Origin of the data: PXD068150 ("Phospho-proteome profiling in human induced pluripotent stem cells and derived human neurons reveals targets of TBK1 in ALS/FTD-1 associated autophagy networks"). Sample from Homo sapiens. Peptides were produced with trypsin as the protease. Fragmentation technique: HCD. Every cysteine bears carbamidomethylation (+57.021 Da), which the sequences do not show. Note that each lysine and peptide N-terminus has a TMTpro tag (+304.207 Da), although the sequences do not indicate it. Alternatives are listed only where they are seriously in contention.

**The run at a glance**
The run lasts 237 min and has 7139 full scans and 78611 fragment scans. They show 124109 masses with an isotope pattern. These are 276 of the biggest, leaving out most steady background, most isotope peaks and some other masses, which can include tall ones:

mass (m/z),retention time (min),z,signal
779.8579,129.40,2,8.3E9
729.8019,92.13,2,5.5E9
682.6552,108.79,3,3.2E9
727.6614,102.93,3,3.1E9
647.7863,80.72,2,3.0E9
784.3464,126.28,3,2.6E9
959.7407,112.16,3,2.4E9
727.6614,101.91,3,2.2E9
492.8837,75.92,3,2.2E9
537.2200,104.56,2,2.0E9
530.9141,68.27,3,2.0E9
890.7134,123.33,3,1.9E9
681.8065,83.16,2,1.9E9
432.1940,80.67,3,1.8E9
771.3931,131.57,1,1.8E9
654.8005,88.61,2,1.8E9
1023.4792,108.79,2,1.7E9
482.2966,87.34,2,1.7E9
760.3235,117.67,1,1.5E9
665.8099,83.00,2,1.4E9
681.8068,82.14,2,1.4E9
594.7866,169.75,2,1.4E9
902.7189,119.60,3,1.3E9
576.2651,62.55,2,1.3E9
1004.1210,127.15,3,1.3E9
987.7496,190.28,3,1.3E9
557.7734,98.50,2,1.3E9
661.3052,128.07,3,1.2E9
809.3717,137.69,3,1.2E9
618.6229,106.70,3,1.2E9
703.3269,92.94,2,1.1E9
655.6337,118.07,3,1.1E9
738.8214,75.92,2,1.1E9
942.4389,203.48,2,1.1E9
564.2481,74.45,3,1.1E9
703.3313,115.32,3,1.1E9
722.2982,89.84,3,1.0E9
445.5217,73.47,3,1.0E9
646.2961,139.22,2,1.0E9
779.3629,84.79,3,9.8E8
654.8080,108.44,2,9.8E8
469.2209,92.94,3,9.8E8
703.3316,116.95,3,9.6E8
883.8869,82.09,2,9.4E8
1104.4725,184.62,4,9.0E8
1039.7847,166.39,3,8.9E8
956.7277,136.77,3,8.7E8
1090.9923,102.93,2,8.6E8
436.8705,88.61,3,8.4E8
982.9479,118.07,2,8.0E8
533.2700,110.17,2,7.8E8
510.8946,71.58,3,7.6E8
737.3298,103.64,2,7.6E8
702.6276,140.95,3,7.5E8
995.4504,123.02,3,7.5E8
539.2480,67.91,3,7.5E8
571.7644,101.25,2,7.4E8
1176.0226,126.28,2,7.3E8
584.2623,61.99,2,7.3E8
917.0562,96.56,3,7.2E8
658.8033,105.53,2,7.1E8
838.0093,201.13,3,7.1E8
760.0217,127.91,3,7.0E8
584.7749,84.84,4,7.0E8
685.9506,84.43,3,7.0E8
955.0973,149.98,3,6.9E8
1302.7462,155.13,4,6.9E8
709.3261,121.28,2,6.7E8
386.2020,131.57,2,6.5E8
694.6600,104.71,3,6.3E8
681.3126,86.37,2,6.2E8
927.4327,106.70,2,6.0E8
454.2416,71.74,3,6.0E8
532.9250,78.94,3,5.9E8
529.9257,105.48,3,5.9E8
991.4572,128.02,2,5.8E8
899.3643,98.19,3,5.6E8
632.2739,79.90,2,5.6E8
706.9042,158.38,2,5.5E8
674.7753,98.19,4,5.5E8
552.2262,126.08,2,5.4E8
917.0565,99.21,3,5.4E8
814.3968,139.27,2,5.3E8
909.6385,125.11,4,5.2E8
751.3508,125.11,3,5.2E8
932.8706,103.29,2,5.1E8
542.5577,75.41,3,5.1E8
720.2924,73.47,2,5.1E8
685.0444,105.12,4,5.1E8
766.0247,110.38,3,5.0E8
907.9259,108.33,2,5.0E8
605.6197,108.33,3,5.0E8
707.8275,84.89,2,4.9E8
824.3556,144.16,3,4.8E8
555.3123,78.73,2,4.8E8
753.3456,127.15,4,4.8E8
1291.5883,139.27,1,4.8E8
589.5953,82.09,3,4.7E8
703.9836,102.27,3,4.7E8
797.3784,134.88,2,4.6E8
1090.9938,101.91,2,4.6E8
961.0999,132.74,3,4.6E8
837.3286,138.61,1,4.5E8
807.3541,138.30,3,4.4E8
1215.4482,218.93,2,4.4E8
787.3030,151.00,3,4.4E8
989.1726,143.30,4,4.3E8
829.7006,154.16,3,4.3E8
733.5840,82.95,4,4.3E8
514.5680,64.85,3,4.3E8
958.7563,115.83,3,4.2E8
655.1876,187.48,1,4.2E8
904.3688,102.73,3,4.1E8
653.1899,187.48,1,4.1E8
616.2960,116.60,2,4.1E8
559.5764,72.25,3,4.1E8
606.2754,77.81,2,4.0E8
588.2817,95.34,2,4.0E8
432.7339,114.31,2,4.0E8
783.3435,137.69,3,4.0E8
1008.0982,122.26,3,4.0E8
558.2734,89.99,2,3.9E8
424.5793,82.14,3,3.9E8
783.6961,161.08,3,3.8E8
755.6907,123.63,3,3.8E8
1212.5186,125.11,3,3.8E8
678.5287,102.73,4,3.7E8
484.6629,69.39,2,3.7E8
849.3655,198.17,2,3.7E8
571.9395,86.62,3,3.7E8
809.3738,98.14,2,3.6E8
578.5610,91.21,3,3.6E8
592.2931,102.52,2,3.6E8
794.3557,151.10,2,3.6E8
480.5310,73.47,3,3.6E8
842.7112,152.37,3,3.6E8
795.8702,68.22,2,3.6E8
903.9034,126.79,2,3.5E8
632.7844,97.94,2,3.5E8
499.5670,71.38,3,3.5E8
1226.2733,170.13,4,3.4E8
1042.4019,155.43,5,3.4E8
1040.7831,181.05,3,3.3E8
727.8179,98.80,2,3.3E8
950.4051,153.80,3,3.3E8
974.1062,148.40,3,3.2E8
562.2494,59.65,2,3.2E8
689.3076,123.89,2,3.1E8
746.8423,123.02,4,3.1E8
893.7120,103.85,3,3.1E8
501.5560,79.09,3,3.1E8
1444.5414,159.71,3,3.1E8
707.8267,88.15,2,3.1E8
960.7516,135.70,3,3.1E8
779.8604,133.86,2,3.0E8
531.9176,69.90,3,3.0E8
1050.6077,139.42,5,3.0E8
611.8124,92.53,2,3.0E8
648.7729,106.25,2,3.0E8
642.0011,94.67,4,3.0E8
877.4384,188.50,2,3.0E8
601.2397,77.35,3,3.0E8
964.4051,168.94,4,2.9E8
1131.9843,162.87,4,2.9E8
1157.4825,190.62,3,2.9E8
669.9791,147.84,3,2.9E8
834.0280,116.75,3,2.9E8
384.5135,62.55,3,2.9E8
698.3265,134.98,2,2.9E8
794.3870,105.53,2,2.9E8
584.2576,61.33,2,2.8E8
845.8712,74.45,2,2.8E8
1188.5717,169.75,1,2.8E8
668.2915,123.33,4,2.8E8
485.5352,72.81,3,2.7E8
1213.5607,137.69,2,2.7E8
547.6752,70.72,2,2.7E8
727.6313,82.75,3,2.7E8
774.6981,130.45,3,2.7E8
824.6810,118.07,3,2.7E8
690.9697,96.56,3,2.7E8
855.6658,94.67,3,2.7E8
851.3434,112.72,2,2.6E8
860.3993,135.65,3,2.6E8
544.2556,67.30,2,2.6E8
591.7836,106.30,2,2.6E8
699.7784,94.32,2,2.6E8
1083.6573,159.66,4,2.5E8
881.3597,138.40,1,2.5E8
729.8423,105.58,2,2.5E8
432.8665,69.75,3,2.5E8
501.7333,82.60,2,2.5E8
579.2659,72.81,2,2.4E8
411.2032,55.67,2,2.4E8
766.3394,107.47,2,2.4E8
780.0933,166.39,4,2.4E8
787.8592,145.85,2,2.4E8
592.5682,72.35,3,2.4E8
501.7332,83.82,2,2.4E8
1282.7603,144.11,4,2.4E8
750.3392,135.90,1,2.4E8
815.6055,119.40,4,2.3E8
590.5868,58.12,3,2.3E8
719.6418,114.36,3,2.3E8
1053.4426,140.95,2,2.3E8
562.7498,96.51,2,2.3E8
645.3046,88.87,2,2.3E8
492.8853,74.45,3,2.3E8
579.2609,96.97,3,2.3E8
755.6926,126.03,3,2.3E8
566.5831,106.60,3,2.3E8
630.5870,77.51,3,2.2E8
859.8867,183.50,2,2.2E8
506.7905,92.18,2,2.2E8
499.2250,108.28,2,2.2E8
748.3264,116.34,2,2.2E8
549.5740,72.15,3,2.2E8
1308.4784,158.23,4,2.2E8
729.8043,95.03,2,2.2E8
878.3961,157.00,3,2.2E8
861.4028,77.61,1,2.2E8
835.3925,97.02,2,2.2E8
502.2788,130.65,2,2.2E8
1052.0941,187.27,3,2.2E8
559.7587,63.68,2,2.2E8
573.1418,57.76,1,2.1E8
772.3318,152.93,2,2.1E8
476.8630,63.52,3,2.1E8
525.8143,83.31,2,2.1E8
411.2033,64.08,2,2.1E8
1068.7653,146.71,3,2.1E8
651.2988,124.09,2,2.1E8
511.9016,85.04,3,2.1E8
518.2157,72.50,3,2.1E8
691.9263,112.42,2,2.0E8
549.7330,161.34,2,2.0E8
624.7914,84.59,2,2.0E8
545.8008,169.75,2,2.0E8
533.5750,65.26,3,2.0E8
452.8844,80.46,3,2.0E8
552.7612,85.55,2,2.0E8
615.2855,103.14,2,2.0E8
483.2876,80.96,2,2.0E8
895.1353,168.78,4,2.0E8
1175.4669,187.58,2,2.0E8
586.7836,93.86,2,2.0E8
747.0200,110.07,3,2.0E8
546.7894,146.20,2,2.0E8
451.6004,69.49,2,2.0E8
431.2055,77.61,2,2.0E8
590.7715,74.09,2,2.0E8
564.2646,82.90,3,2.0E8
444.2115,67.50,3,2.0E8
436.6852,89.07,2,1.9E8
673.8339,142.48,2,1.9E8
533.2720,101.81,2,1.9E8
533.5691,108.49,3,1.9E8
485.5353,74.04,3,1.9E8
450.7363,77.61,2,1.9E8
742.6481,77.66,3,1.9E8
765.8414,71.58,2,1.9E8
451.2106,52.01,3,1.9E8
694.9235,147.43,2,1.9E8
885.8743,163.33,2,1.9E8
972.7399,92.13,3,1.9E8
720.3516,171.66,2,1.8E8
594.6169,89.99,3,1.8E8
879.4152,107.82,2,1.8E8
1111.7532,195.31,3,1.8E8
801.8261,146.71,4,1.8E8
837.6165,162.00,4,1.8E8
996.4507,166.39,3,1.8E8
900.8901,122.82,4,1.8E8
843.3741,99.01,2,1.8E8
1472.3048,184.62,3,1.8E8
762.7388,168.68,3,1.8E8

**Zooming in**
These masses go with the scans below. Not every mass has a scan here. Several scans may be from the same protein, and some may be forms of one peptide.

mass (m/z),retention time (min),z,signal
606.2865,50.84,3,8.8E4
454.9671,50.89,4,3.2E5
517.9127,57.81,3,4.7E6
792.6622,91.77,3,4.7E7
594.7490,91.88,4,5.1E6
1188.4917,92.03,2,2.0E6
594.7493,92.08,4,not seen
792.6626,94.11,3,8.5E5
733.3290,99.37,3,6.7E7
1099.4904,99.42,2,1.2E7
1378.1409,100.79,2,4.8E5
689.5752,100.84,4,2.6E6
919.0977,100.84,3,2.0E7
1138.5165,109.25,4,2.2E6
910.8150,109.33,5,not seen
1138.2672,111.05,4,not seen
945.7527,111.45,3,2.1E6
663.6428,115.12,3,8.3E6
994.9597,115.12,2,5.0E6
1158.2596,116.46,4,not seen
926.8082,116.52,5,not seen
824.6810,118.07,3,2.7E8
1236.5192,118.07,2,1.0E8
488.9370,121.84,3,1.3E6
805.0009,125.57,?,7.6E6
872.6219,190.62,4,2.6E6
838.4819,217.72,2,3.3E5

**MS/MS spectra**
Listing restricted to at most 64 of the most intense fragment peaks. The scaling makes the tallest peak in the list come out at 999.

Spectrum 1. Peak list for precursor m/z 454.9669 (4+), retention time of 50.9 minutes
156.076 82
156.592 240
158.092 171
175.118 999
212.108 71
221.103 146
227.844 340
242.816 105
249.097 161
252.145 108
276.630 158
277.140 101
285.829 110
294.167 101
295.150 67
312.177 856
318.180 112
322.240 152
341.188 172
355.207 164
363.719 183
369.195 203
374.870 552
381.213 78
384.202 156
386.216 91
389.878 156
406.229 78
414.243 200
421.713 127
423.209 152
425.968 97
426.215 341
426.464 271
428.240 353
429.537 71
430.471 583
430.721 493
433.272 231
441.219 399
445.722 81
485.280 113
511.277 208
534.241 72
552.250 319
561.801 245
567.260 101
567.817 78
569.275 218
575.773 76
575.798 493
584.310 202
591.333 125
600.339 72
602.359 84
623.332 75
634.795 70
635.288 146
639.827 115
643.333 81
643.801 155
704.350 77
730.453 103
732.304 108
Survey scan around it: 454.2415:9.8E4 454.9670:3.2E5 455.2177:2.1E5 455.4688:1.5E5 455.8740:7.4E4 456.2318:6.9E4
Peak assignments: y1 = 175.118, y2 = 312.177, y2++ = 156.592, y3 = 441.219, y4 = 569.275, b1 = 433.272, b3++ = 363.719, b3+++ = 242.816, b4++ = 428.240, b4+++ = 285.829, b5+++ = 318.180, y1-NH3 = 158.092, y2-H2O = 294.167, y2-NH3 = 295.150, y3-H2O = 423.209, y3-H2O++ = 212.108, y4-NH3 = 552.250, y4-NH3++ = 276.630, y10-H3PO4++ = 643.801, b3-NH3++ = 355.207, b6-H3PO4++ = 511.277, b7-H3PO4++ = 575.798, b8-H3PO4++ = 639.827, b9-H3PO4++ = 704.350, parent-H3PO4++++ = 430.471, parent-H3PO4++++ 13C = 430.721
Possible identities:
1. QHREPS[Phospho]EQEHR (firm, 99%)

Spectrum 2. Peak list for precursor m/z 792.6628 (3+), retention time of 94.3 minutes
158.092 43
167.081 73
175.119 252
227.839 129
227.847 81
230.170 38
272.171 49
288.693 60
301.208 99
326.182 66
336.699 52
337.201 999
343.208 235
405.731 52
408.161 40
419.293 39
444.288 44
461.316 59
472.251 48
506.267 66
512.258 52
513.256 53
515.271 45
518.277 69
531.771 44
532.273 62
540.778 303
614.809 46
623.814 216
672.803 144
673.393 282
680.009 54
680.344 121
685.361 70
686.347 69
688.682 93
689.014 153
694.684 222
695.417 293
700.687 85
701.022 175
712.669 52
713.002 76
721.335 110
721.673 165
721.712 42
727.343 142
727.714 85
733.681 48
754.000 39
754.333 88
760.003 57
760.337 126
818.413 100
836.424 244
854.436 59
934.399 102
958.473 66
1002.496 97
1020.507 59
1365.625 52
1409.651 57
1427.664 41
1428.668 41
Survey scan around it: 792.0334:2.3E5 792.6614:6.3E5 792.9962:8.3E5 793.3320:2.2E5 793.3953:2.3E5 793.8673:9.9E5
Peak assignments: y1 = 175.119, y3 = 343.208, y4 = 472.251, y8 = 934.399, b1 = 461.316, b3 = 673.393, b3++ = 337.201, b4++ = 405.731, b7++ = 506.267, y1-NH3 = 158.092, y3-NH3 = 326.182, y8-H3PO4 = 836.424, b8-H3PO4++ = 540.778, b10-H3PO4++ = 672.803, b11-H3PO4++ = 721.335, parent-H3PO4+++ = 760.003, parent-H3PO4+++ 13C = 760.337
Possible identities:
1. RPDHSGGS[Phospho]PS[Phospho]PPTS[Phospho]EPAR (tentative, 55%)
2. RPDHSGGS[Phospho]PS[Phospho]PPT[Phospho]SEPAR (speculative, 30%)

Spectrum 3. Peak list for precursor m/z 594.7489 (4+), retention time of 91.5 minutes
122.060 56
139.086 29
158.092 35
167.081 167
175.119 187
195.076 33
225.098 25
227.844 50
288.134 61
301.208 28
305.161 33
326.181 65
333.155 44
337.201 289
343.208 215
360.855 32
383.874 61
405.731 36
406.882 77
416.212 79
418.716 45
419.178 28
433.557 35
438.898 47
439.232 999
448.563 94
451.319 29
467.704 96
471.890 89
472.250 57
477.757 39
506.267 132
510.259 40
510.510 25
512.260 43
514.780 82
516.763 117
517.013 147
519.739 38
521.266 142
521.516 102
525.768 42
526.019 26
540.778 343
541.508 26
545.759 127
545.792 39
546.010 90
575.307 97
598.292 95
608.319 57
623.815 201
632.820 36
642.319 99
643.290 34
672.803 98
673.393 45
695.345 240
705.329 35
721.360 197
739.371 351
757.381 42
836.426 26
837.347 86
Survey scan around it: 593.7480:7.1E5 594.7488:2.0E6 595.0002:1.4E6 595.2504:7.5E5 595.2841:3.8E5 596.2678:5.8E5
Peak assignments: y1 = 175.119, y3 = 343.208, y4 = 472.250, y7 = 837.347, y7++ = 419.178, y8++ = 467.704, b3 = 673.393, b3++ = 337.201, b4++ = 405.731, b6++ = 477.757, b7++ = 506.267, y1-NH3 = 158.092, y3-NH3 = 326.181, y6-H3PO4 = 642.319, y7-H3PO4 = 739.371, y8-H3PO4 = 836.426, y8-H3PO4++ = 418.716, b8-H3PO4++ = 540.778, b10-H3PO4++ = 672.803
Possible identities:
1. RPDHSGGS[Phospho]PS[Phospho]PPTS[Phospho]EPAR (fair, 70%)
2. RPDHSGGS[Phospho]PS[Phospho]PPT[Phospho]SEPAR (speculative, 30%)

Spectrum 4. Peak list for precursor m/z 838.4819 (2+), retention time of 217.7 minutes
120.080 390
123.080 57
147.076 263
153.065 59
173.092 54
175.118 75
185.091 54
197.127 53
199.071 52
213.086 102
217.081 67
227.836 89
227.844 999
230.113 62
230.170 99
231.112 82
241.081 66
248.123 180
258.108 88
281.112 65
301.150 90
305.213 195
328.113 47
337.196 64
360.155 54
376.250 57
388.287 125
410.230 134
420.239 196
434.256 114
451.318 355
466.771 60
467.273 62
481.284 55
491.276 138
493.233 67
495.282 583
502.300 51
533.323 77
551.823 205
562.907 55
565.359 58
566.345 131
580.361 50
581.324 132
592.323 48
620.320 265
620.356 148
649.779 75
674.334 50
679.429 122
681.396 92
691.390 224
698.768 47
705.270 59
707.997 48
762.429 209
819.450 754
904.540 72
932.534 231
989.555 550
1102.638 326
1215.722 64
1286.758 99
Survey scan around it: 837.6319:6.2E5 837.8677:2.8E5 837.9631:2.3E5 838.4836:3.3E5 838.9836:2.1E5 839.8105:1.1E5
Peak assignments: y1 = 147.076, y2 = 248.123, b1 = 420.239, b2 = 533.323, b3 = 620.356, b4 = 691.390, b5 = 762.429, b6 = 819.450, b7 = 932.534, b8 = 989.555, b9 = 1102.638, b10 = 1215.722, b11 = 1286.758, y2-H2O = 230.113, y3-H2O = 301.150, a7 = 904.540, intact tag = 305.213
Possible identities:
1. DLSAAGIGLLAAATQ (firm, 99%)

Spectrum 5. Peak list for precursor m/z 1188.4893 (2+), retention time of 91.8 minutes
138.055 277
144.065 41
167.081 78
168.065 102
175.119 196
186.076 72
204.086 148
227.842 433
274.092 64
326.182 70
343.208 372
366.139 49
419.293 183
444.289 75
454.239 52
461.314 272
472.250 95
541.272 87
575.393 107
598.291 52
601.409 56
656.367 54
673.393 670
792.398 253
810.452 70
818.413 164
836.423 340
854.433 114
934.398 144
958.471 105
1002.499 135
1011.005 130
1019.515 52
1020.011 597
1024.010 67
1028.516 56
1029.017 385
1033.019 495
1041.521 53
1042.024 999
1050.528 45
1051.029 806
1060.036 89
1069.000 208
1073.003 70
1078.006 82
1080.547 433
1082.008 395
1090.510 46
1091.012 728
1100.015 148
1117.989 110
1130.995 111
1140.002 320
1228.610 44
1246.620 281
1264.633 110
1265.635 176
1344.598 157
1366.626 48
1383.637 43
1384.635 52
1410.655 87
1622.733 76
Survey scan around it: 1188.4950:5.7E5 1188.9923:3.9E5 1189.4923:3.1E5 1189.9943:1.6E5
Peak assignments: y1 = 175.119, y3 = 343.208, y4 = 472.250, y8 = 934.398, b1 = 461.314, b3 = 673.393, b4 = 810.452, y3-NH3 = 326.182, y4-H2O = 454.239, y5-H3PO4 = 541.272, y8-H3PO4 = 836.423, b3-NH3 = 656.367, b8-H3PO4 = 1080.547, b10-H3PO4 = 1344.598
Possible identities:
1. RPDHSGGS[Phospho]PS[Phospho]PPTS[Phospho]EPAR (fair, 65%)
2. RPDHS[Phospho]GGSPS[Phospho]PPTS[Phospho]EPAR (speculative, 20%)
3. RPDHSGGS[Phospho]PS[Phospho]PPT[Phospho]SEPAR (speculative, 5%)

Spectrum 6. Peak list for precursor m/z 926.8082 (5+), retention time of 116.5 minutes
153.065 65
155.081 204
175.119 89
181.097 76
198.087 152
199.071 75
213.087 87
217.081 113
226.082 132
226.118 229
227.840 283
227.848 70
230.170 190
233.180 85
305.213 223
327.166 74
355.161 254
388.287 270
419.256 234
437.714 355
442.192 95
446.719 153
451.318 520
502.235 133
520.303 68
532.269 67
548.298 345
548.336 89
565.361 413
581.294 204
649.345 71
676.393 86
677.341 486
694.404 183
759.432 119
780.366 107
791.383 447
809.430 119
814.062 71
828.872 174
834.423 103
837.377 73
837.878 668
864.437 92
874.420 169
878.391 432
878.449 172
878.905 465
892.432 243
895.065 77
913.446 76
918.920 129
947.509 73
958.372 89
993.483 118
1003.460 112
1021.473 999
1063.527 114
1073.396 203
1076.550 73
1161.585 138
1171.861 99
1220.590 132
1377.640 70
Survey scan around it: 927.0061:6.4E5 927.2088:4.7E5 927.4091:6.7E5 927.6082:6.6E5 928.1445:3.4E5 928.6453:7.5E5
Peak assignments: y1 = 451.318, y2 = 565.361, y3 = 694.404, y4 = 809.430, b1 = 419.256, b2 = 548.298, b3 = 677.341, b4 = 791.383, b5 = 892.432, b6 = 1021.473, y2-NH3 = 548.336, y3-H2O = 676.393, y5-H3PO4 = 878.449, y7-H3PO4 = 1063.527, y7-H3PO4++ = 532.269, b5-H2O = 874.420, b6-H2O = 1003.460, a2 = 520.303, a3 = 649.345, a5 = 864.437, a6 = 993.483, int(PG) = 155.081, int(ES-H2O) = 199.071, int(DP) = 213.087, int(ES) = 217.081, int(PGA) = 226.118, int(EPGA) = 355.161, int(NTEP) = 442.192, int(DPNK) = 759.432, int(PNKDTS) = 947.509, intact tag = 305.213
Possible identities:
1. NEENTEPGAESSENADDPNKDTSENADGQS[Phospho]DENK (good, 90%)

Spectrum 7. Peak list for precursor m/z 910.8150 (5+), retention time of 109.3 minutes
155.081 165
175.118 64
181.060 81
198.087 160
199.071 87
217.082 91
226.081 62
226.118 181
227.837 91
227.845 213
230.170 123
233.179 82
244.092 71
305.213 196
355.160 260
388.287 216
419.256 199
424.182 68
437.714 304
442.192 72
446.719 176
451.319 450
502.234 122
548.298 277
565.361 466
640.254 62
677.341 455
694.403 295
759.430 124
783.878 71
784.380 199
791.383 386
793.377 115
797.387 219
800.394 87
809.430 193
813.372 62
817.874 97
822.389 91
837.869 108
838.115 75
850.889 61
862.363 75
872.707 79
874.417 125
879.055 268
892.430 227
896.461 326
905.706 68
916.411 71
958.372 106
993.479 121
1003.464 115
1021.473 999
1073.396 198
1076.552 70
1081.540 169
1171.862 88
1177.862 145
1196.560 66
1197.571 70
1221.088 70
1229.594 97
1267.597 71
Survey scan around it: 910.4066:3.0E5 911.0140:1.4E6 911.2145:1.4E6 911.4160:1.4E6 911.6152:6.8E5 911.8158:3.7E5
Relative to scan 6, this peptide measures about 79.97 Da lighter. Recurring here: scan 6's b3, b4, b5, b6, y1, y2, y3 and y4.
Peak assignments: y1 = 451.319, y2 = 565.361, y3 = 694.403, y4 = 809.430, y5 = 896.461, y7 = 1081.540, y8 = 1196.560, y9 = 1267.597, b1 = 419.256, b2 = 548.298, b3 = 677.341, b4 = 791.383, b5 = 892.430, b6 = 1021.473, b5-H2O = 874.417, b6-H2O = 1003.464, a6 = 993.479, int(PG) = 155.081, int(ES-H2O) = 199.071, int(ES) = 217.082, int(EN-H2O) = 226.081, int(PGA) = 226.118, int(EN) = 244.092, int(EPGA) = 355.160, int(NTEP) = 442.192, int(DPNK) = 759.430, intact tag = 305.213, y8 13C = 1197.571
Possible identities:
1. NEENTEPGAESSENADDPNKDTSENADGQSDENK (good, 90%)

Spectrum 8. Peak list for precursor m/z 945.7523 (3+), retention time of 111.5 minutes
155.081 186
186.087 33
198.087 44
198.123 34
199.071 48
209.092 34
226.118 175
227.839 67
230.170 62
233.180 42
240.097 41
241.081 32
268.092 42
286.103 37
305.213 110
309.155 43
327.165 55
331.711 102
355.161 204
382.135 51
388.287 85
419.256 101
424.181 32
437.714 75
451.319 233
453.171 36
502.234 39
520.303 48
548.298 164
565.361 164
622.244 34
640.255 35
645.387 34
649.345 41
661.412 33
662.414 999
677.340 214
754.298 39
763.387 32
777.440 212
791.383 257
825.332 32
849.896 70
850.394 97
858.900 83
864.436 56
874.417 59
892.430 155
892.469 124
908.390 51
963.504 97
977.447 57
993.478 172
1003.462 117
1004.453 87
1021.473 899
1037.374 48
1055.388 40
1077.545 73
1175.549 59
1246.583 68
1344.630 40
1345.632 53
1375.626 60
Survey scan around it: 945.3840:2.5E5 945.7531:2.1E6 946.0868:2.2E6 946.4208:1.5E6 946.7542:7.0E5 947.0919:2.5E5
Relative to scan 6, the neutral mass is about 1794.77 Da lighter. Shared peaks include scan 6's b1, b2, b3, b4, b5, b6, y1 and y2.
Peak assignments: y1 = 451.319, y2 = 565.361, y3 = 662.414, y3++ = 331.711, y4 = 777.440, y5 = 892.469, y6 = 963.504, y7 = 1077.545, b1 = 419.256, b2 = 548.298, b3 = 677.340, b4 = 791.383, b5 = 892.430, b6 = 1021.473, b8 = 1175.549, b9 = 1246.583, b10 = 1375.626, y3-NH3 = 645.387, y14-H3PO4++ = 858.900, b5-H2O = 874.417, b6-H2O = 1003.462, b6-NH3 = 1004.453, a2 = 520.303, a3 = 649.345, a4 = 763.387, a5 = 864.436, a6 = 993.478, int(PG) = 155.081, int(NA) = 186.087, int(PGA) = 226.118, int(EPGA) = 355.161, intact tag = 305.213
Possible identities:
1. NEENTEPGAES[Phospho]SENADDPNK (tentative, 50%)
2. NEENTEPGAESS[Phospho]ENADDPNK (tentative, 50%)

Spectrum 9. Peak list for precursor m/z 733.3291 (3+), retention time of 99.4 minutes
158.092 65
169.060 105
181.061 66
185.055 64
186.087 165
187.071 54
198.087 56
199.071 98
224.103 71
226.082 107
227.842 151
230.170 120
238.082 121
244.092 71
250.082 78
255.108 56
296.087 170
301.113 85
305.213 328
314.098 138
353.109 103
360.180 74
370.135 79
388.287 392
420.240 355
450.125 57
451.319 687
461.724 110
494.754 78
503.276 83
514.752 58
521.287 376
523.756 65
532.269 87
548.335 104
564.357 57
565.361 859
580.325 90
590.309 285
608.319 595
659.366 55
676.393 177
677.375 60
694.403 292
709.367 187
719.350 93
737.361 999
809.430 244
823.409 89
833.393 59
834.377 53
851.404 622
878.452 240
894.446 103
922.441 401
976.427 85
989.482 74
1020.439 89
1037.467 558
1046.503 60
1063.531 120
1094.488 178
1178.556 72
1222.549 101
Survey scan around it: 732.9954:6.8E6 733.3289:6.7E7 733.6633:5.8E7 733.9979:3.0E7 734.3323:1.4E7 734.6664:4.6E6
Compared with scan 6, this peptide measures about 2432.04 Da lighter. Shared peaks include scan 6's y1, y2, y3 and y4.
Peak assignments: y1 = 451.319, y2 = 565.361, y3 = 694.403, y4 = 809.430, y5 = 976.427, b1 = 420.240, b2 = 521.287, b3 = 608.319, b4 = 737.361, b5 = 851.404, b6 = 922.441, b7 = 1037.467, b8 = 1094.488, b9 = 1222.549, y2-NH3 = 548.335, y3-H2O = 676.393, y3-NH3 = 677.375, y5-H3PO4 = 878.452, y7-H3PO4 = 1063.531, y7-H3PO4++ = 532.269, y8-H3PO4 = 1178.556, b2-H2O = 503.276, b3-H2O = 590.309, b4-H2O = 719.350, b5-H2O = 833.393, b5-NH3 = 834.377, b7-NH3 = 1020.439, a3 = 580.325, a4 = 709.367, a5 = 823.409, a6 = 894.446, int(NA-CO) = 158.092, int(NA) = 186.087, int(AD) = 187.071, int(EN-H2O) = 226.082, int(EN) = 244.092, int(NAD) = 301.113, intact tag = 305.213
Possible identities:
1. DTSENADGQS[Phospho]DENK (firm, 99%)

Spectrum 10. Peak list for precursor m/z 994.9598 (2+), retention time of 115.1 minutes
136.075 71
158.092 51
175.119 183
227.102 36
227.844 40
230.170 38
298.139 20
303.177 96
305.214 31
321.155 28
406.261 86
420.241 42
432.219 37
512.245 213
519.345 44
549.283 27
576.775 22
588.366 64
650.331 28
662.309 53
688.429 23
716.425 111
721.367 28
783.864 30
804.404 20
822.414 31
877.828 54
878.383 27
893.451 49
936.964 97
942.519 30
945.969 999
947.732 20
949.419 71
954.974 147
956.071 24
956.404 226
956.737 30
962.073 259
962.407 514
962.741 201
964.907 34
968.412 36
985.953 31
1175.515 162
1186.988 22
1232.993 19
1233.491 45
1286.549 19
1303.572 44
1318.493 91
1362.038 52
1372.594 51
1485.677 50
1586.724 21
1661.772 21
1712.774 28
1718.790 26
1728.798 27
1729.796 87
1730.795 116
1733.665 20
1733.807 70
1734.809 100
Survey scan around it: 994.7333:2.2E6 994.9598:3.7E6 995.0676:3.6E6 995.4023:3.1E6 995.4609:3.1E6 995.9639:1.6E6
Peak assignments: y1 = 175.119, y2 = 303.177, y3 = 432.219, y5 = 662.309, y7 = 878.383, y8 = 949.419, y10 = 1175.515, y11 = 1303.572, b1 = 406.261, b2 = 519.345, y1-NH3 = 158.092, y11-NH3 = 1286.549, y12-H3PO4 = 1372.594, y13-H3PO4 = 1485.677, b3-H3PO4 = 588.366, b4-H3PO4 = 716.425, b5-H2O = 893.451, b6-H3PO4 = 942.519, parent-H3PO4++ = 945.969, parent-H2O++ = 985.953, int(PE) = 227.102, int(PEA) = 298.139, intact tag = 305.214
Possible identities:
1. TLS[Phospho]QPEASETEEQR (firm, 99%)

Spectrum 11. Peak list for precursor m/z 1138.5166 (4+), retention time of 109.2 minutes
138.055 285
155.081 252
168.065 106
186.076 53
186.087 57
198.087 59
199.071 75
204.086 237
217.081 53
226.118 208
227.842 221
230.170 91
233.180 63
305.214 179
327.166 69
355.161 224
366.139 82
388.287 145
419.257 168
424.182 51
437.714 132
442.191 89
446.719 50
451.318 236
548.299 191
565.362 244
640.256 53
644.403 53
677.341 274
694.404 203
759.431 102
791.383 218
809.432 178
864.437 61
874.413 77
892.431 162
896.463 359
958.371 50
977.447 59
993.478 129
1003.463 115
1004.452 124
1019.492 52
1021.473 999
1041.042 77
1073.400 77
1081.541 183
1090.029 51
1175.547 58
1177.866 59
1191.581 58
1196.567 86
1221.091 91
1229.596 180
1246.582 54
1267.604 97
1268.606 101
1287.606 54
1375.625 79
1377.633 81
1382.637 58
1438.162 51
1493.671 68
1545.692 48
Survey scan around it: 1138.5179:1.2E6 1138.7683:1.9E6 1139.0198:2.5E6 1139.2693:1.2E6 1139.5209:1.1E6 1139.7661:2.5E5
Against scan 7, the neutral mass is about 1.00 Da heavier. Recurring here: scan 7's y1, y2, y3, y4, y5, y7, y8 and y9.
Peak assignments: y1 = 451.318, y2 = 565.362, y3 = 694.404, y4 = 809.432, y5 = 896.463, y7 = 1081.541, y8 = 1196.567, y9 = 1267.604, y10 = 1382.637, y17++ = 1229.596, b1 = 419.257, b2 = 548.299, b3 = 677.341, b4 = 791.383, b5 = 892.431, b6 = 1021.473, b8 = 1175.547, b9 = 1246.582, b10 = 1375.625, y11-H2O = 1493.671, b5-H2O = 874.413, b6-H2O = 1003.463, b6-NH3 = 1004.452, a5 = 864.437, a6 = 993.478, int(PG) = 155.081, int(NA) = 186.087, int(ES-H2O) = 199.071, int(ES) = 217.081, int(PGA) = 226.118, int(EPGA) = 355.161, int(NTEP) = 442.191, int(PNK) = 644.403, int(DPNK) = 759.431, intact tag = 305.214, y9 13C = 1268.606
Possible identities:
1. NEENTEPGAESSENADDPNKDTSEN[Deamidated]ADGQSDENK (fair, 75%)
2. NEENTEPGAESSENADDPN[Deamidated]KDTSENADGQSDENK (speculative, 20%)

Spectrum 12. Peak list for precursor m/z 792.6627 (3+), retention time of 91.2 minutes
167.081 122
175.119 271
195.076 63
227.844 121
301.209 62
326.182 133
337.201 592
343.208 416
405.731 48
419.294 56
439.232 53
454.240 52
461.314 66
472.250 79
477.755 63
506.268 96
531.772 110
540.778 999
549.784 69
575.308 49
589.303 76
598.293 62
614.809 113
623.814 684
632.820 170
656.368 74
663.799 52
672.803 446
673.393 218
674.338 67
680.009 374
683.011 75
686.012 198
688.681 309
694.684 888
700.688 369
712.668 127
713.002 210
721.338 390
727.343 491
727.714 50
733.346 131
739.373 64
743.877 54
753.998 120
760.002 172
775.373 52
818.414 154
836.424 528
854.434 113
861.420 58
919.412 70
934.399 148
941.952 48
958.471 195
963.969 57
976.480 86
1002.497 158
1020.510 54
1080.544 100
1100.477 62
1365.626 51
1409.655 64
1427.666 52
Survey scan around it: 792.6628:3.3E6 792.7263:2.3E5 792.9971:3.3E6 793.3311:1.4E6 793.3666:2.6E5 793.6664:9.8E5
Peak assignments: y1 = 175.119, y3 = 343.208, y4 = 472.250, y8 = 934.399, b1 = 461.314, b3 = 673.393, b3++ = 337.201, b4++ = 405.731, b6++ = 477.755, b7++ = 506.268, y3-NH3 = 326.182, y4-H2O = 454.240, y7-H3PO4 = 739.373, y8-H3PO4 = 836.424, y10-H3PO4 = 1100.477, b3-NH3 = 656.368, b8-H3PO4 = 1080.544, b8-H3PO4++ = 540.778, b9-H3PO4++ = 589.303, b10-H3PO4++ = 672.803, parent-H3PO4+++ = 760.002
Possible identities:
1. RPDHSGGS[Phospho]PS[Phospho]PPTS[Phospho]EPAR (fair, 80%)
2. RPDHSGGS[Phospho]PS[Phospho]PPT[Phospho]SEPAR (speculative, 20%)

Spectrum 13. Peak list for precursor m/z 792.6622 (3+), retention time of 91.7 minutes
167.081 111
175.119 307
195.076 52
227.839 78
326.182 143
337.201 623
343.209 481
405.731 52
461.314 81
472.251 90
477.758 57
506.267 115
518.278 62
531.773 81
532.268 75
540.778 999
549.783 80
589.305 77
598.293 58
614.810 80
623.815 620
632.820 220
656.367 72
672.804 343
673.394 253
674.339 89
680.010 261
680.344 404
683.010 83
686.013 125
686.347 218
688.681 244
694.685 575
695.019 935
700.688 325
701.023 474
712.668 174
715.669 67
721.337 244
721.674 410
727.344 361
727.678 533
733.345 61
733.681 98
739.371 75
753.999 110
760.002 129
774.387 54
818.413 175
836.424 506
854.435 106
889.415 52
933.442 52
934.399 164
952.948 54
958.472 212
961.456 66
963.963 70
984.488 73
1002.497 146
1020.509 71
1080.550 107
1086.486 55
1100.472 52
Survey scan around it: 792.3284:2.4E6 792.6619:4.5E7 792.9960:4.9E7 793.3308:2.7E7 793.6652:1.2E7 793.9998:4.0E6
Peak assignments: y1 = 175.119, y3 = 343.209, y4 = 472.251, y8 = 934.399, b1 = 461.314, b3 = 673.394, b3++ = 337.201, b4++ = 405.731, b6++ = 477.758, b7++ = 506.267, y3-NH3 = 326.182, y7-H3PO4 = 739.371, y8-H3PO4 = 836.424, y10-H3PO4 = 1100.472, b3-NH3 = 656.367, b8-H3PO4 = 1080.550, b8-H3PO4++ = 540.778, b9-H3PO4++ = 589.305, b10-H3PO4++ = 672.804, b11-H3PO4++ = 721.337, parent-H3PO4+++ = 760.002
Possible identities:
1. RPDHSGGS[Phospho]PS[Phospho]PPTS[Phospho]EPAR (fair, 70%)
2. RPDHSGGS[Phospho]PS[Phospho]PPT[Phospho]SEPAR (speculative, 25%)

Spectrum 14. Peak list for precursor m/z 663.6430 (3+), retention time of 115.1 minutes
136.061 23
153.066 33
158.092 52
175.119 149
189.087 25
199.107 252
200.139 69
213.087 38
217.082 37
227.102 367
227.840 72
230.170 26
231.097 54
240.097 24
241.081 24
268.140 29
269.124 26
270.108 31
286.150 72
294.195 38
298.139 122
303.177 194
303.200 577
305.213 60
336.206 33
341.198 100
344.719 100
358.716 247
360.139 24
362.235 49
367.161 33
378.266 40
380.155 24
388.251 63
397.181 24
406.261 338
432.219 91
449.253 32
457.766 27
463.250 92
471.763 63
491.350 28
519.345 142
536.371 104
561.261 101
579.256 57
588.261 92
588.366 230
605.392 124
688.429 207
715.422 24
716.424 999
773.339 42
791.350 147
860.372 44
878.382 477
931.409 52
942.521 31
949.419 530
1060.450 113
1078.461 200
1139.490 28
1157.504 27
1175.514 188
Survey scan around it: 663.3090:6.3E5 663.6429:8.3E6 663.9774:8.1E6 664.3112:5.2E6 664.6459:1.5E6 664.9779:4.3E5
Same neutral mass as scan 10, at another charge and at about the same time. The peaks in common include that scan's b1, b2, y1, y2, y3, y7, y8 and y10.
Peak assignments: y1 = 175.119, y2 = 303.177, y3 = 432.219, y4 = 561.261, y6 = 791.350, y7 = 878.382, y8 = 949.419, y9 = 1078.461, y10 = 1175.514, y10++ = 588.261, b1 = 406.261, b2 = 519.345, y1-NH3 = 158.092, y2-NH3 = 286.150, y6-H2O = 773.339, y7-H2O = 860.372, y8-H2O = 931.409, y9-H2O = 1060.450, y10-H2O = 1157.504, y10-H2O++ = 579.256, b3-H3PO4 = 588.366, b4-H3PO4 = 716.424, b6-H3PO4 = 942.521, a1 = 378.266, a2 = 491.350, int(SE-CO) = 189.087, int(PE-CO) = 199.107, int(ET-H2O) = 213.087, int(SE) = 217.082, int(PE) = 227.102, int(ET) = 231.097, int(PEA) = 298.139, int(ETE) = 360.139, intact tag = 305.213
Possible identities:
1. TLS[Phospho]QPEASETEEQR (firm, 99%)

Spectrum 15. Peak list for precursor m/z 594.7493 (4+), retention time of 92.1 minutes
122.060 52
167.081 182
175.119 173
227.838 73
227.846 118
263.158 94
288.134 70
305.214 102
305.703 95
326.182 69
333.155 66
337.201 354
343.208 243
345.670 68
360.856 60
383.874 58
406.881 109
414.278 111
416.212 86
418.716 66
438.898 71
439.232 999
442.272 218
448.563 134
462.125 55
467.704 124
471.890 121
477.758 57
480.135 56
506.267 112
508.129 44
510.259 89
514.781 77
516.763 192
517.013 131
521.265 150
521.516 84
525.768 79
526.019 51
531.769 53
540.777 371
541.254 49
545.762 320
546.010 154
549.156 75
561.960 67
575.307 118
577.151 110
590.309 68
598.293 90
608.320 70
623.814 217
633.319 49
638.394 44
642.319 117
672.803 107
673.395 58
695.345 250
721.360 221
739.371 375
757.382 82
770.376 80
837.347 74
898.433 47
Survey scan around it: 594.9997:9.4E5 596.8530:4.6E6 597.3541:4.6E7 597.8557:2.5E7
Peak assignments: y1 = 175.119, y3 = 343.208, y7 = 837.347, y8++ = 467.704, b3 = 673.395, b3++ = 337.201, b6++ = 477.758, b7++ = 506.267, y3-NH3 = 326.182, y6-H3PO4 = 642.319, y7-H3PO4 = 739.371, y8-H3PO4++ = 418.716, b8-H3PO4++ = 540.777, b10-H3PO4++ = 672.803, intact tag = 305.214
Possible identities:
1. RPDHSGGS[Phospho]PS[Phospho]PPTS[Phospho]EPAR (tentative, 55%)
2. RPDHSGGS[Phospho]PS[Phospho]PPT[Phospho]SEPAR (tentative, 40%)

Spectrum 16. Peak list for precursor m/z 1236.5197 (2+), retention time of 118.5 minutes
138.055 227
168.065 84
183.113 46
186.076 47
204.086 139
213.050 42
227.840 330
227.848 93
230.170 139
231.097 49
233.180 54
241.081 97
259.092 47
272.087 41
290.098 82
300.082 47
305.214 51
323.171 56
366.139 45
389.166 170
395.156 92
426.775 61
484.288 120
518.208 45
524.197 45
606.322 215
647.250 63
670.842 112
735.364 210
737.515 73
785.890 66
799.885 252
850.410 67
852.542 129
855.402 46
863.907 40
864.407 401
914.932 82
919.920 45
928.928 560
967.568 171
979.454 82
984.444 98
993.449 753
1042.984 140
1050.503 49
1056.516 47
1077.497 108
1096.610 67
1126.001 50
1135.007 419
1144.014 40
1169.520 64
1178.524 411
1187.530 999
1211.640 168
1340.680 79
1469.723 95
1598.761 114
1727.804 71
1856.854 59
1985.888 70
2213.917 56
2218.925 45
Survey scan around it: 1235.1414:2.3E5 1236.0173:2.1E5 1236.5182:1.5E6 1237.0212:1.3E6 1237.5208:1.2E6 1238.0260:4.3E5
Peak assignments: b1 = 737.515, b2 = 852.542, b3 = 967.568, b4 = 1096.610, b5 = 1211.640, b6 = 1340.680, b7 = 1469.723, b7++ = 735.364, b8 = 1598.761, b8++ = 799.885, b9 = 1727.804, b9++ = 864.407, b10 = 1856.854, b10++ = 928.928, b11 = 1985.888, b11++ = 993.449, b12++ = 1042.984, y3-H3PO4 = 290.098, y4-H3PO4 = 389.166, y5-H3PO4 = 518.208, y6-H3PO4 = 647.250, b9-H2O++ = 855.402, b10-H2O++ = 919.920, b11-H2O++ = 984.444, b13-H3PO4++ = 1077.497, b14-H3PO4++ = 1135.007, parent-H3PO4++ = 1187.530, int(EE-CO) = 231.097, int(EE-H2O) = 241.081, int(EE) = 259.092, intact tag = 305.214
Possible identities:
1. KDDEDEEEEEEVS[Phospho]DS (good, 95%)

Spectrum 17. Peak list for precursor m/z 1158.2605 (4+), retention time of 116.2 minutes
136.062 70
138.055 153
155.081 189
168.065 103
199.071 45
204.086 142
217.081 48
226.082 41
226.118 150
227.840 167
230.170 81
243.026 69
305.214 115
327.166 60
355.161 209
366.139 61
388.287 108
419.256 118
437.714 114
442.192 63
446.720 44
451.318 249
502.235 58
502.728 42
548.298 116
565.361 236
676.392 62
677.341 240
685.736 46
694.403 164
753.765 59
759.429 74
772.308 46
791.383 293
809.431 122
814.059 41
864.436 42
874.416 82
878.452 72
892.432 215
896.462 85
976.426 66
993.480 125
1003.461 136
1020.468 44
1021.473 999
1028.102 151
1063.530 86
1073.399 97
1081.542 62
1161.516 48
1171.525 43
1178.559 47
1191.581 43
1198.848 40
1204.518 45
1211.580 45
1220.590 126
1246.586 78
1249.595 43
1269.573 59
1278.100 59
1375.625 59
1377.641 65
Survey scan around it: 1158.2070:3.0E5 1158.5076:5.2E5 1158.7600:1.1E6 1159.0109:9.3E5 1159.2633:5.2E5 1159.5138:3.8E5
The same neutral mass as scan 6, in a different charge state and at about the same time. The peaks in common include scan 6's b3, b4, b5, b6, y1, y2, y3 and y4.
Peak assignments: y1 = 451.318, y2 = 565.361, y3 = 694.403, y4 = 809.431, y5 = 976.426, y7 = 1161.516, b1 = 419.256, b2 = 548.298, b3 = 677.341, b4 = 791.383, b5 = 892.432, b6 = 1021.473, b9 = 1246.586, b10 = 1375.625, y3-H2O = 676.392, y5-H3PO4 = 878.452, y7-H3PO4 = 1063.530, y8-H3PO4 = 1178.559, y9-H3PO4 = 1249.595, b5-H2O = 874.416, b6-H2O = 1003.461, a5 = 864.436, a6 = 993.480, int(PG) = 155.081, int(ES-H2O) = 199.071, int(ES) = 217.081, int(PGA) = 226.118, int(EPGA) = 355.161, int(NTEP) = 442.192, int(DPNK) = 759.429, intact tag = 305.214
Possible identities:
1. NEENTEPGAESSENADDPNKDTSENADGQS[Phospho]DENK (good, 95%)

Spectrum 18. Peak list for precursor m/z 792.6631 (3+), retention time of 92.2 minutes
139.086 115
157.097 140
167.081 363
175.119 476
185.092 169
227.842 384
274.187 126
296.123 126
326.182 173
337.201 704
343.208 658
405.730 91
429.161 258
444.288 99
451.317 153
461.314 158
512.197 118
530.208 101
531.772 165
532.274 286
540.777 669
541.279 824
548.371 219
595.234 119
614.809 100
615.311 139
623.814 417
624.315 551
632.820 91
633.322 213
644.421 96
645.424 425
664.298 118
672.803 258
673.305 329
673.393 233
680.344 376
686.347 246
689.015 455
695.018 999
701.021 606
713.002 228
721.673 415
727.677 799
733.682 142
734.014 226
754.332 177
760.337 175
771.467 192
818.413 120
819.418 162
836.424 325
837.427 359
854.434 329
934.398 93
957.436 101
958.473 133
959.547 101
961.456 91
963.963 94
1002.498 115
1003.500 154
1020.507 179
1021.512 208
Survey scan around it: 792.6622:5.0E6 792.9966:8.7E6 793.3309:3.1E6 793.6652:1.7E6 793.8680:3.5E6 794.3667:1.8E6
Peak assignments: y1 = 175.119, y3 = 343.208, y8 = 934.398, b1 = 461.314, b3 = 673.393, b3++ = 337.201, b4++ = 405.730, y3-NH3 = 326.182, y8-H3PO4 = 836.424, b8-H3PO4++ = 540.777, b10-H3PO4++ = 672.803, b8-H3PO4++ 13C = 541.279, b10-H3PO4++ 13C = 673.305
Possible identities:
1. RPDHSGGS[Phospho]PS[Phospho]PPTS[Phospho]EPAR (tentative, 40%)
2. RPDHSGGS[Phospho]PS[Phospho]PPT[Phospho]SEPAR (speculative, 15%)
3. RPDHS[Phospho]GGSPS[Phospho]PPTS[Phospho]EPAR (speculative, 10%)
4. RPDHS[Phospho]GGS[Phospho]PSPPTS[Phospho]EPAR (speculative, 5%)

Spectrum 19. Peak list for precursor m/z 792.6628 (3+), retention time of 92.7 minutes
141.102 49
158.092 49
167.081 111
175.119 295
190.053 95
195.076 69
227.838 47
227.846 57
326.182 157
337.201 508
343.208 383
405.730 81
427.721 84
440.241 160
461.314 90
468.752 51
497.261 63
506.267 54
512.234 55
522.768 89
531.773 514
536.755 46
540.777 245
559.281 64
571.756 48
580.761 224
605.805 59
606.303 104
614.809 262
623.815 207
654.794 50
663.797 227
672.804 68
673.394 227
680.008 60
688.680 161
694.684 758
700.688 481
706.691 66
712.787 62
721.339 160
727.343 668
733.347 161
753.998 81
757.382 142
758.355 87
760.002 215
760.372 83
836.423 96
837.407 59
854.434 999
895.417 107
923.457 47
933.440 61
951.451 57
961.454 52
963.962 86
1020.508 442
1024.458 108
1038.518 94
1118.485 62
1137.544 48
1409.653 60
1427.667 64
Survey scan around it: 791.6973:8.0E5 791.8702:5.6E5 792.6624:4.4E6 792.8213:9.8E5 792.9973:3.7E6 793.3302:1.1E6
Peak assignments: y1 = 175.119, y3 = 343.208, y5 = 559.281, y7 = 757.382, y8 = 854.434, y8++ = 427.721, y10 = 1118.485, b1 = 461.314, b3 = 673.394, b3++ = 337.201, b4++ = 405.730, y1-NH3 = 158.092, y3-NH3 = 326.182, y8-H2O = 836.423, y8-NH3 = 837.407, y9-H3PO4 = 923.457, y10-H3PO4 = 1020.508, b5-H3PO4++ = 440.241, b6-H3PO4++ = 468.752, b7-H3PO4++ = 497.261, b8-H3PO4++ = 580.761, b10-H3PO4++ = 712.787, parent-H3PO4+++ = 760.002, int(PPTSE) = 512.234
Possible identities:
1. RPDHS[Phospho]GGS[Phospho]PS[Phospho]PPTSEPAR (firm, 99%)

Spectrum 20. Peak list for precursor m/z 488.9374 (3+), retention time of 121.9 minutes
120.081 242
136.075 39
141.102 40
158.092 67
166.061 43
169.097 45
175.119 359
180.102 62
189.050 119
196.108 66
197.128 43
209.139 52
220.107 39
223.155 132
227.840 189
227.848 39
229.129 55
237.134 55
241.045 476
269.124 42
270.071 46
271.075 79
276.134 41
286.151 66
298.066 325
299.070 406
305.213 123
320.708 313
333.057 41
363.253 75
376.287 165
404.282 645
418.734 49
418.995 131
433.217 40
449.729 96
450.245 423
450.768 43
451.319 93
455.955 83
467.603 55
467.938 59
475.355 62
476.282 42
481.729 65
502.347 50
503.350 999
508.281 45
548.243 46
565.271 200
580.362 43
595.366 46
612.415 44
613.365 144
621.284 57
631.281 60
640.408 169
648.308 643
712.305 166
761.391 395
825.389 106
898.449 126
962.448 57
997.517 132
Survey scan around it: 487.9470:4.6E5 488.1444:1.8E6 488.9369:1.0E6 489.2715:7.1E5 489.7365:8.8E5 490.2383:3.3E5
Peak assignments: y1 = 175.119, y3 = 450.245, y4 = 565.271, y5 = 712.305, y6 = 825.389, y7 = 962.448, y7++ = 481.729, b1 = 404.282, b2 = 503.350, b3 = 640.408, b3++ = 320.708, b5++ = 450.768, b6++ = 508.281, y1-NH3 = 158.092, y2-NH3 = 286.151, y3-NH3 = 433.217, y4-NH3 = 548.243, y5-CH4SO = 648.308, y6-CH4SO = 761.391, y7-CH4SO = 898.449, y7-CH4SO++ = 449.729, y8-CH4SO = 997.517, a1 = 376.287, a2 = 475.355, a3 = 612.415, parent-CH4SO+++ = 467.603, int(VH-CO) = 209.139, int(VH) = 237.134, int(FQ) = 276.134, F immonium = 120.081, intact tag = 305.213, parent-CH4SO+++ 13C = 467.938
Possible identities:
1. VVHIM[Oxidation]DFQR (firm, 99%)

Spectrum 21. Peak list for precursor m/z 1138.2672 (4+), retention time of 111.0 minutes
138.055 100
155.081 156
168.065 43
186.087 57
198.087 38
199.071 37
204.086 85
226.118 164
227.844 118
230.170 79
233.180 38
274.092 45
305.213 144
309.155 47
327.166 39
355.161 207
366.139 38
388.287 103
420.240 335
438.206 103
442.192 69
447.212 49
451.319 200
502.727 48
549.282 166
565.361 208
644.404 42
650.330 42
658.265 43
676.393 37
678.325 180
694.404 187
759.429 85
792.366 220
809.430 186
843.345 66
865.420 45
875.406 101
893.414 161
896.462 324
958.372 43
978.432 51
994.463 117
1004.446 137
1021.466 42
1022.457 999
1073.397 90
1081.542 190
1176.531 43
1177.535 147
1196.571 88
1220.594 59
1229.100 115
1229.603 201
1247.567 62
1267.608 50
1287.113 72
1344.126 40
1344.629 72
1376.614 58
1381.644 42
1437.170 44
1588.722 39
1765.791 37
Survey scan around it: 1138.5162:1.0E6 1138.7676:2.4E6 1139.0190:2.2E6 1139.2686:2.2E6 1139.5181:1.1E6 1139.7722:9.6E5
The same neutral mass as scan 7, in a different charge state, but 2 min later. Recurring here: scan 7's y1, y2, y3, y4, y5, y7, y8 and y9.
Peak assignments: y1 = 451.319, y2 = 565.361, y3 = 694.404, y4 = 809.430, y5 = 896.462, y7 = 1081.542, y8 = 1196.571, y9 = 1267.608, y10 = 1381.644, y17++ = 1229.100, y19++ = 1344.126, b6 = 1021.466, y3-H2O = 676.393, y17-NH3++ = 1220.594, b5-NH3 = 875.406, b6-NH3 = 1004.446, int(PGA) = 226.118, int(EPGA) = 355.161, int(NTEP) = 442.192, int(PNK) = 644.404, int(DPNK) = 759.429, intact tag = 305.213, y17++ 13C = 1229.603, y19++ 13C = 1344.629
Possible identities:
1. NEENTEPGAESSENADDPNKDTSENADGQSDENK (good, 90%)

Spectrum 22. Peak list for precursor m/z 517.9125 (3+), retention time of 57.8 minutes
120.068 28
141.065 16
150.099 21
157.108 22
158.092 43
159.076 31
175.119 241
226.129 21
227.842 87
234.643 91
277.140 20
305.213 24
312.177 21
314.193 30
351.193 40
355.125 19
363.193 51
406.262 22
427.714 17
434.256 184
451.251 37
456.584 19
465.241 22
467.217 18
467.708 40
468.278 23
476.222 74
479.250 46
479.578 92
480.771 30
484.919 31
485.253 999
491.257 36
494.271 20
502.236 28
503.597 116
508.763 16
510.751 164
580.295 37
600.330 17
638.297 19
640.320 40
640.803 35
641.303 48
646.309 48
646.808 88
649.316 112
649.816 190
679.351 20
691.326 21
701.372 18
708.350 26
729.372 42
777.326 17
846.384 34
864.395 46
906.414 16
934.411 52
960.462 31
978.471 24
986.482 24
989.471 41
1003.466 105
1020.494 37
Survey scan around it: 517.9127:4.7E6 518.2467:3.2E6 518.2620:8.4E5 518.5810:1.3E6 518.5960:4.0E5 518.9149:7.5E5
Peak assignments: y1 = 175.119, y3 = 468.278, y3++ = 234.643, y5++ = 363.193, y6++ = 427.714, b1 = 434.256, y1-H2O = 157.108, y1-NH3 = 158.092, y2-NH3 = 314.193, y3-NH3 = 451.251, y3-NH3++ = 226.129, y4-NH3 = 580.295, y5-NH3 = 708.350, y8-H3PO4 = 1020.494, y8-H3PO4++ = 510.751, b3-H3PO4 = 600.330, b4-H3PO4 = 729.372, b6-H3PO4 = 986.482, b8-H3PO4++ = 640.320, a1 = 406.262, parent-H3PO4+++ = 485.253, intact tag = 305.213
Possible identities:
1. EPS[Phospho]EQEHRR (firm, 99%)

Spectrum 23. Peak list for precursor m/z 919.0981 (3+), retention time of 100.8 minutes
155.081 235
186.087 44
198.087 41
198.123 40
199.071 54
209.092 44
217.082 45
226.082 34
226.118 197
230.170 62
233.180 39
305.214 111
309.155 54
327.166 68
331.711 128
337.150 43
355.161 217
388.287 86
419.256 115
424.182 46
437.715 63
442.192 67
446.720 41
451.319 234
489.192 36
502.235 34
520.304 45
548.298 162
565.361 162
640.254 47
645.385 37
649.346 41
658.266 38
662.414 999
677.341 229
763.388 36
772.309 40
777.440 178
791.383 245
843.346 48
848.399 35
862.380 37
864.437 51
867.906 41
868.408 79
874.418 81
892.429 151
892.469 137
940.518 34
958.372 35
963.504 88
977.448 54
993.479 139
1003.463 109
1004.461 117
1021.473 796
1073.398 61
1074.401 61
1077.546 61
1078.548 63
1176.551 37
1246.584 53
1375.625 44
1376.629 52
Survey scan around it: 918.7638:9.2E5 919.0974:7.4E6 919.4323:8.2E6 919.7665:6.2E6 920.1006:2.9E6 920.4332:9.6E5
Against scan 7, this peptide measures about 1794.77 Da lighter. Shared peaks include that scan's b1, b2, b3, b4, b5, b6, y1 and y2.
Peak assignments: y1 = 451.319, y2 = 565.361, y3 = 662.414, y3++ = 331.711, y4 = 777.440, y5 = 892.469, y6 = 963.504, y7 = 1077.546, y14++ = 867.906, b1 = 419.256, b2 = 548.298, b3 = 677.341, b4 = 791.383, b5 = 892.429, b6 = 1021.473, b9 = 1246.584, b10 = 1375.625, y3-NH3 = 645.385, b5-H2O = 874.418, b6-H2O = 1003.463, a2 = 520.304, a3 = 649.346, a4 = 763.388, a5 = 864.437, a6 = 993.479, int(PG) = 155.081, int(NA) = 186.087, int(ES-H2O) = 199.071, int(ES) = 217.082, int(PGA) = 226.118, int(EPGA) = 355.161, int(NTEP) = 442.192, intact tag = 305.214, y14++ 13C = 868.408, b6-H2O 13C = 1004.461, y7 13C = 1078.548, b10 13C = 1376.629
Possible identities:
1. NEENTEPGAESSENADDPNK (firm, 99%)

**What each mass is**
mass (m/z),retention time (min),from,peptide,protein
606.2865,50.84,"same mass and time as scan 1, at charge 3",QHREPS[Phospho]EQEHR,SNIP1
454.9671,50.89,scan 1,QHREPS[Phospho]EQEHR,SNIP1
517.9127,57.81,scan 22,EPS[Phospho]EQEHRR,SNIP1
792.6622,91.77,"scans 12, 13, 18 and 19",RPDHS[Phospho]GGS[Phospho]PS[Phospho]PPTSEPAR,SNIP1
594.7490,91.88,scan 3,RPDHSGGS[Phospho]PS[Phospho]PPTS[Phospho]EPAR (site uncertain),SNIP1
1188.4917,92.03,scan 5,RPDHSGGS[Phospho]PS[Phospho]PPTS[Phospho]EPAR (site uncertain),SNIP1
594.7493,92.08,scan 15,RPDHSGGS[Phospho]PS[Phospho]PPTS[Phospho]EPAR (site uncertain),SNIP1
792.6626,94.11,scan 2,RPDHSGGS[Phospho]PS[Phospho]PPTS[Phospho]EPAR (site uncertain),SNIP1
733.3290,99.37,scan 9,DTSENADGQS[Phospho]DENK,MATR3
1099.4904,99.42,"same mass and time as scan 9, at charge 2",DTSENADGQS[Phospho]DENK,MATR3
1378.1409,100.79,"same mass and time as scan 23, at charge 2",NEENTEPGAESSENADDPNK,MATR3
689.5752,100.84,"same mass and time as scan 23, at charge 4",NEENTEPGAESSENADDPNK,MATR3
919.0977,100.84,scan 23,NEENTEPGAESSENADDPNK,MATR3
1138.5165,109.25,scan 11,NEENTEPGAESSENADDPNKDTSEN[Deamidated]ADGQSDENK (site uncertain),MATR3
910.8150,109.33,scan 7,NEENTEPGAESSENADDPNKDTSENADGQSDENK,MATR3
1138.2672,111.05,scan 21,NEENTEPGAESSENADDPNKDTSENADGQSDENK,MATR3
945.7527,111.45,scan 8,NEENTEPGAES[Phospho]SENADDPNK (site uncertain),MATR3
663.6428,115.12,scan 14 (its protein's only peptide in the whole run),TLS[Phospho]QPEASETEEQR,CEP72 (rests on one peptide)
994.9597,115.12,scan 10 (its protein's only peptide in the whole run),TLS[Phospho]QPEASETEEQR,CEP72 (rests on one peptide)
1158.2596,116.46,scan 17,NEENTEPGAESSENADDPNKDTSENADGQS[Phospho]DENK,MATR3
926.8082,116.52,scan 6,NEENTEPGAESSENADDPNKDTSENADGQS[Phospho]DENK,MATR3
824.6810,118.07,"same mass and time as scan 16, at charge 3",KDDEDEEEEEEVS[Phospho]DS,SNIP1
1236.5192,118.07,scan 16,KDDEDEEEEEEVS[Phospho]DS,SNIP1
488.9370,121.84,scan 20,VVHIM[Oxidation]DFQR,MATR3
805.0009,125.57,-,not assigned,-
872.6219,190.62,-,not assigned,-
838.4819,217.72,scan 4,DLSAAGIGLLAAATQ,MATR3

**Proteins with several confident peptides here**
- Scans 1, 2, 3, 5, 12, 13, 15, 16, 19 and 22: 4 peptides of Smad nuclear-interacting protein 1 (SNIP1, Q8TAD8). These scans cover residues 45-62, 123-134 and 382-396 of its 396 residues. Scan 18 may belong here too.
- Scans 4, 6, 7, 8, 9, 11, 17, 20, 21 and 23: 5 peptides of Matrin-3 (MATR3, P43243). These scans cover residues 20-34, 399-407 and 737-770 of its 847 residues.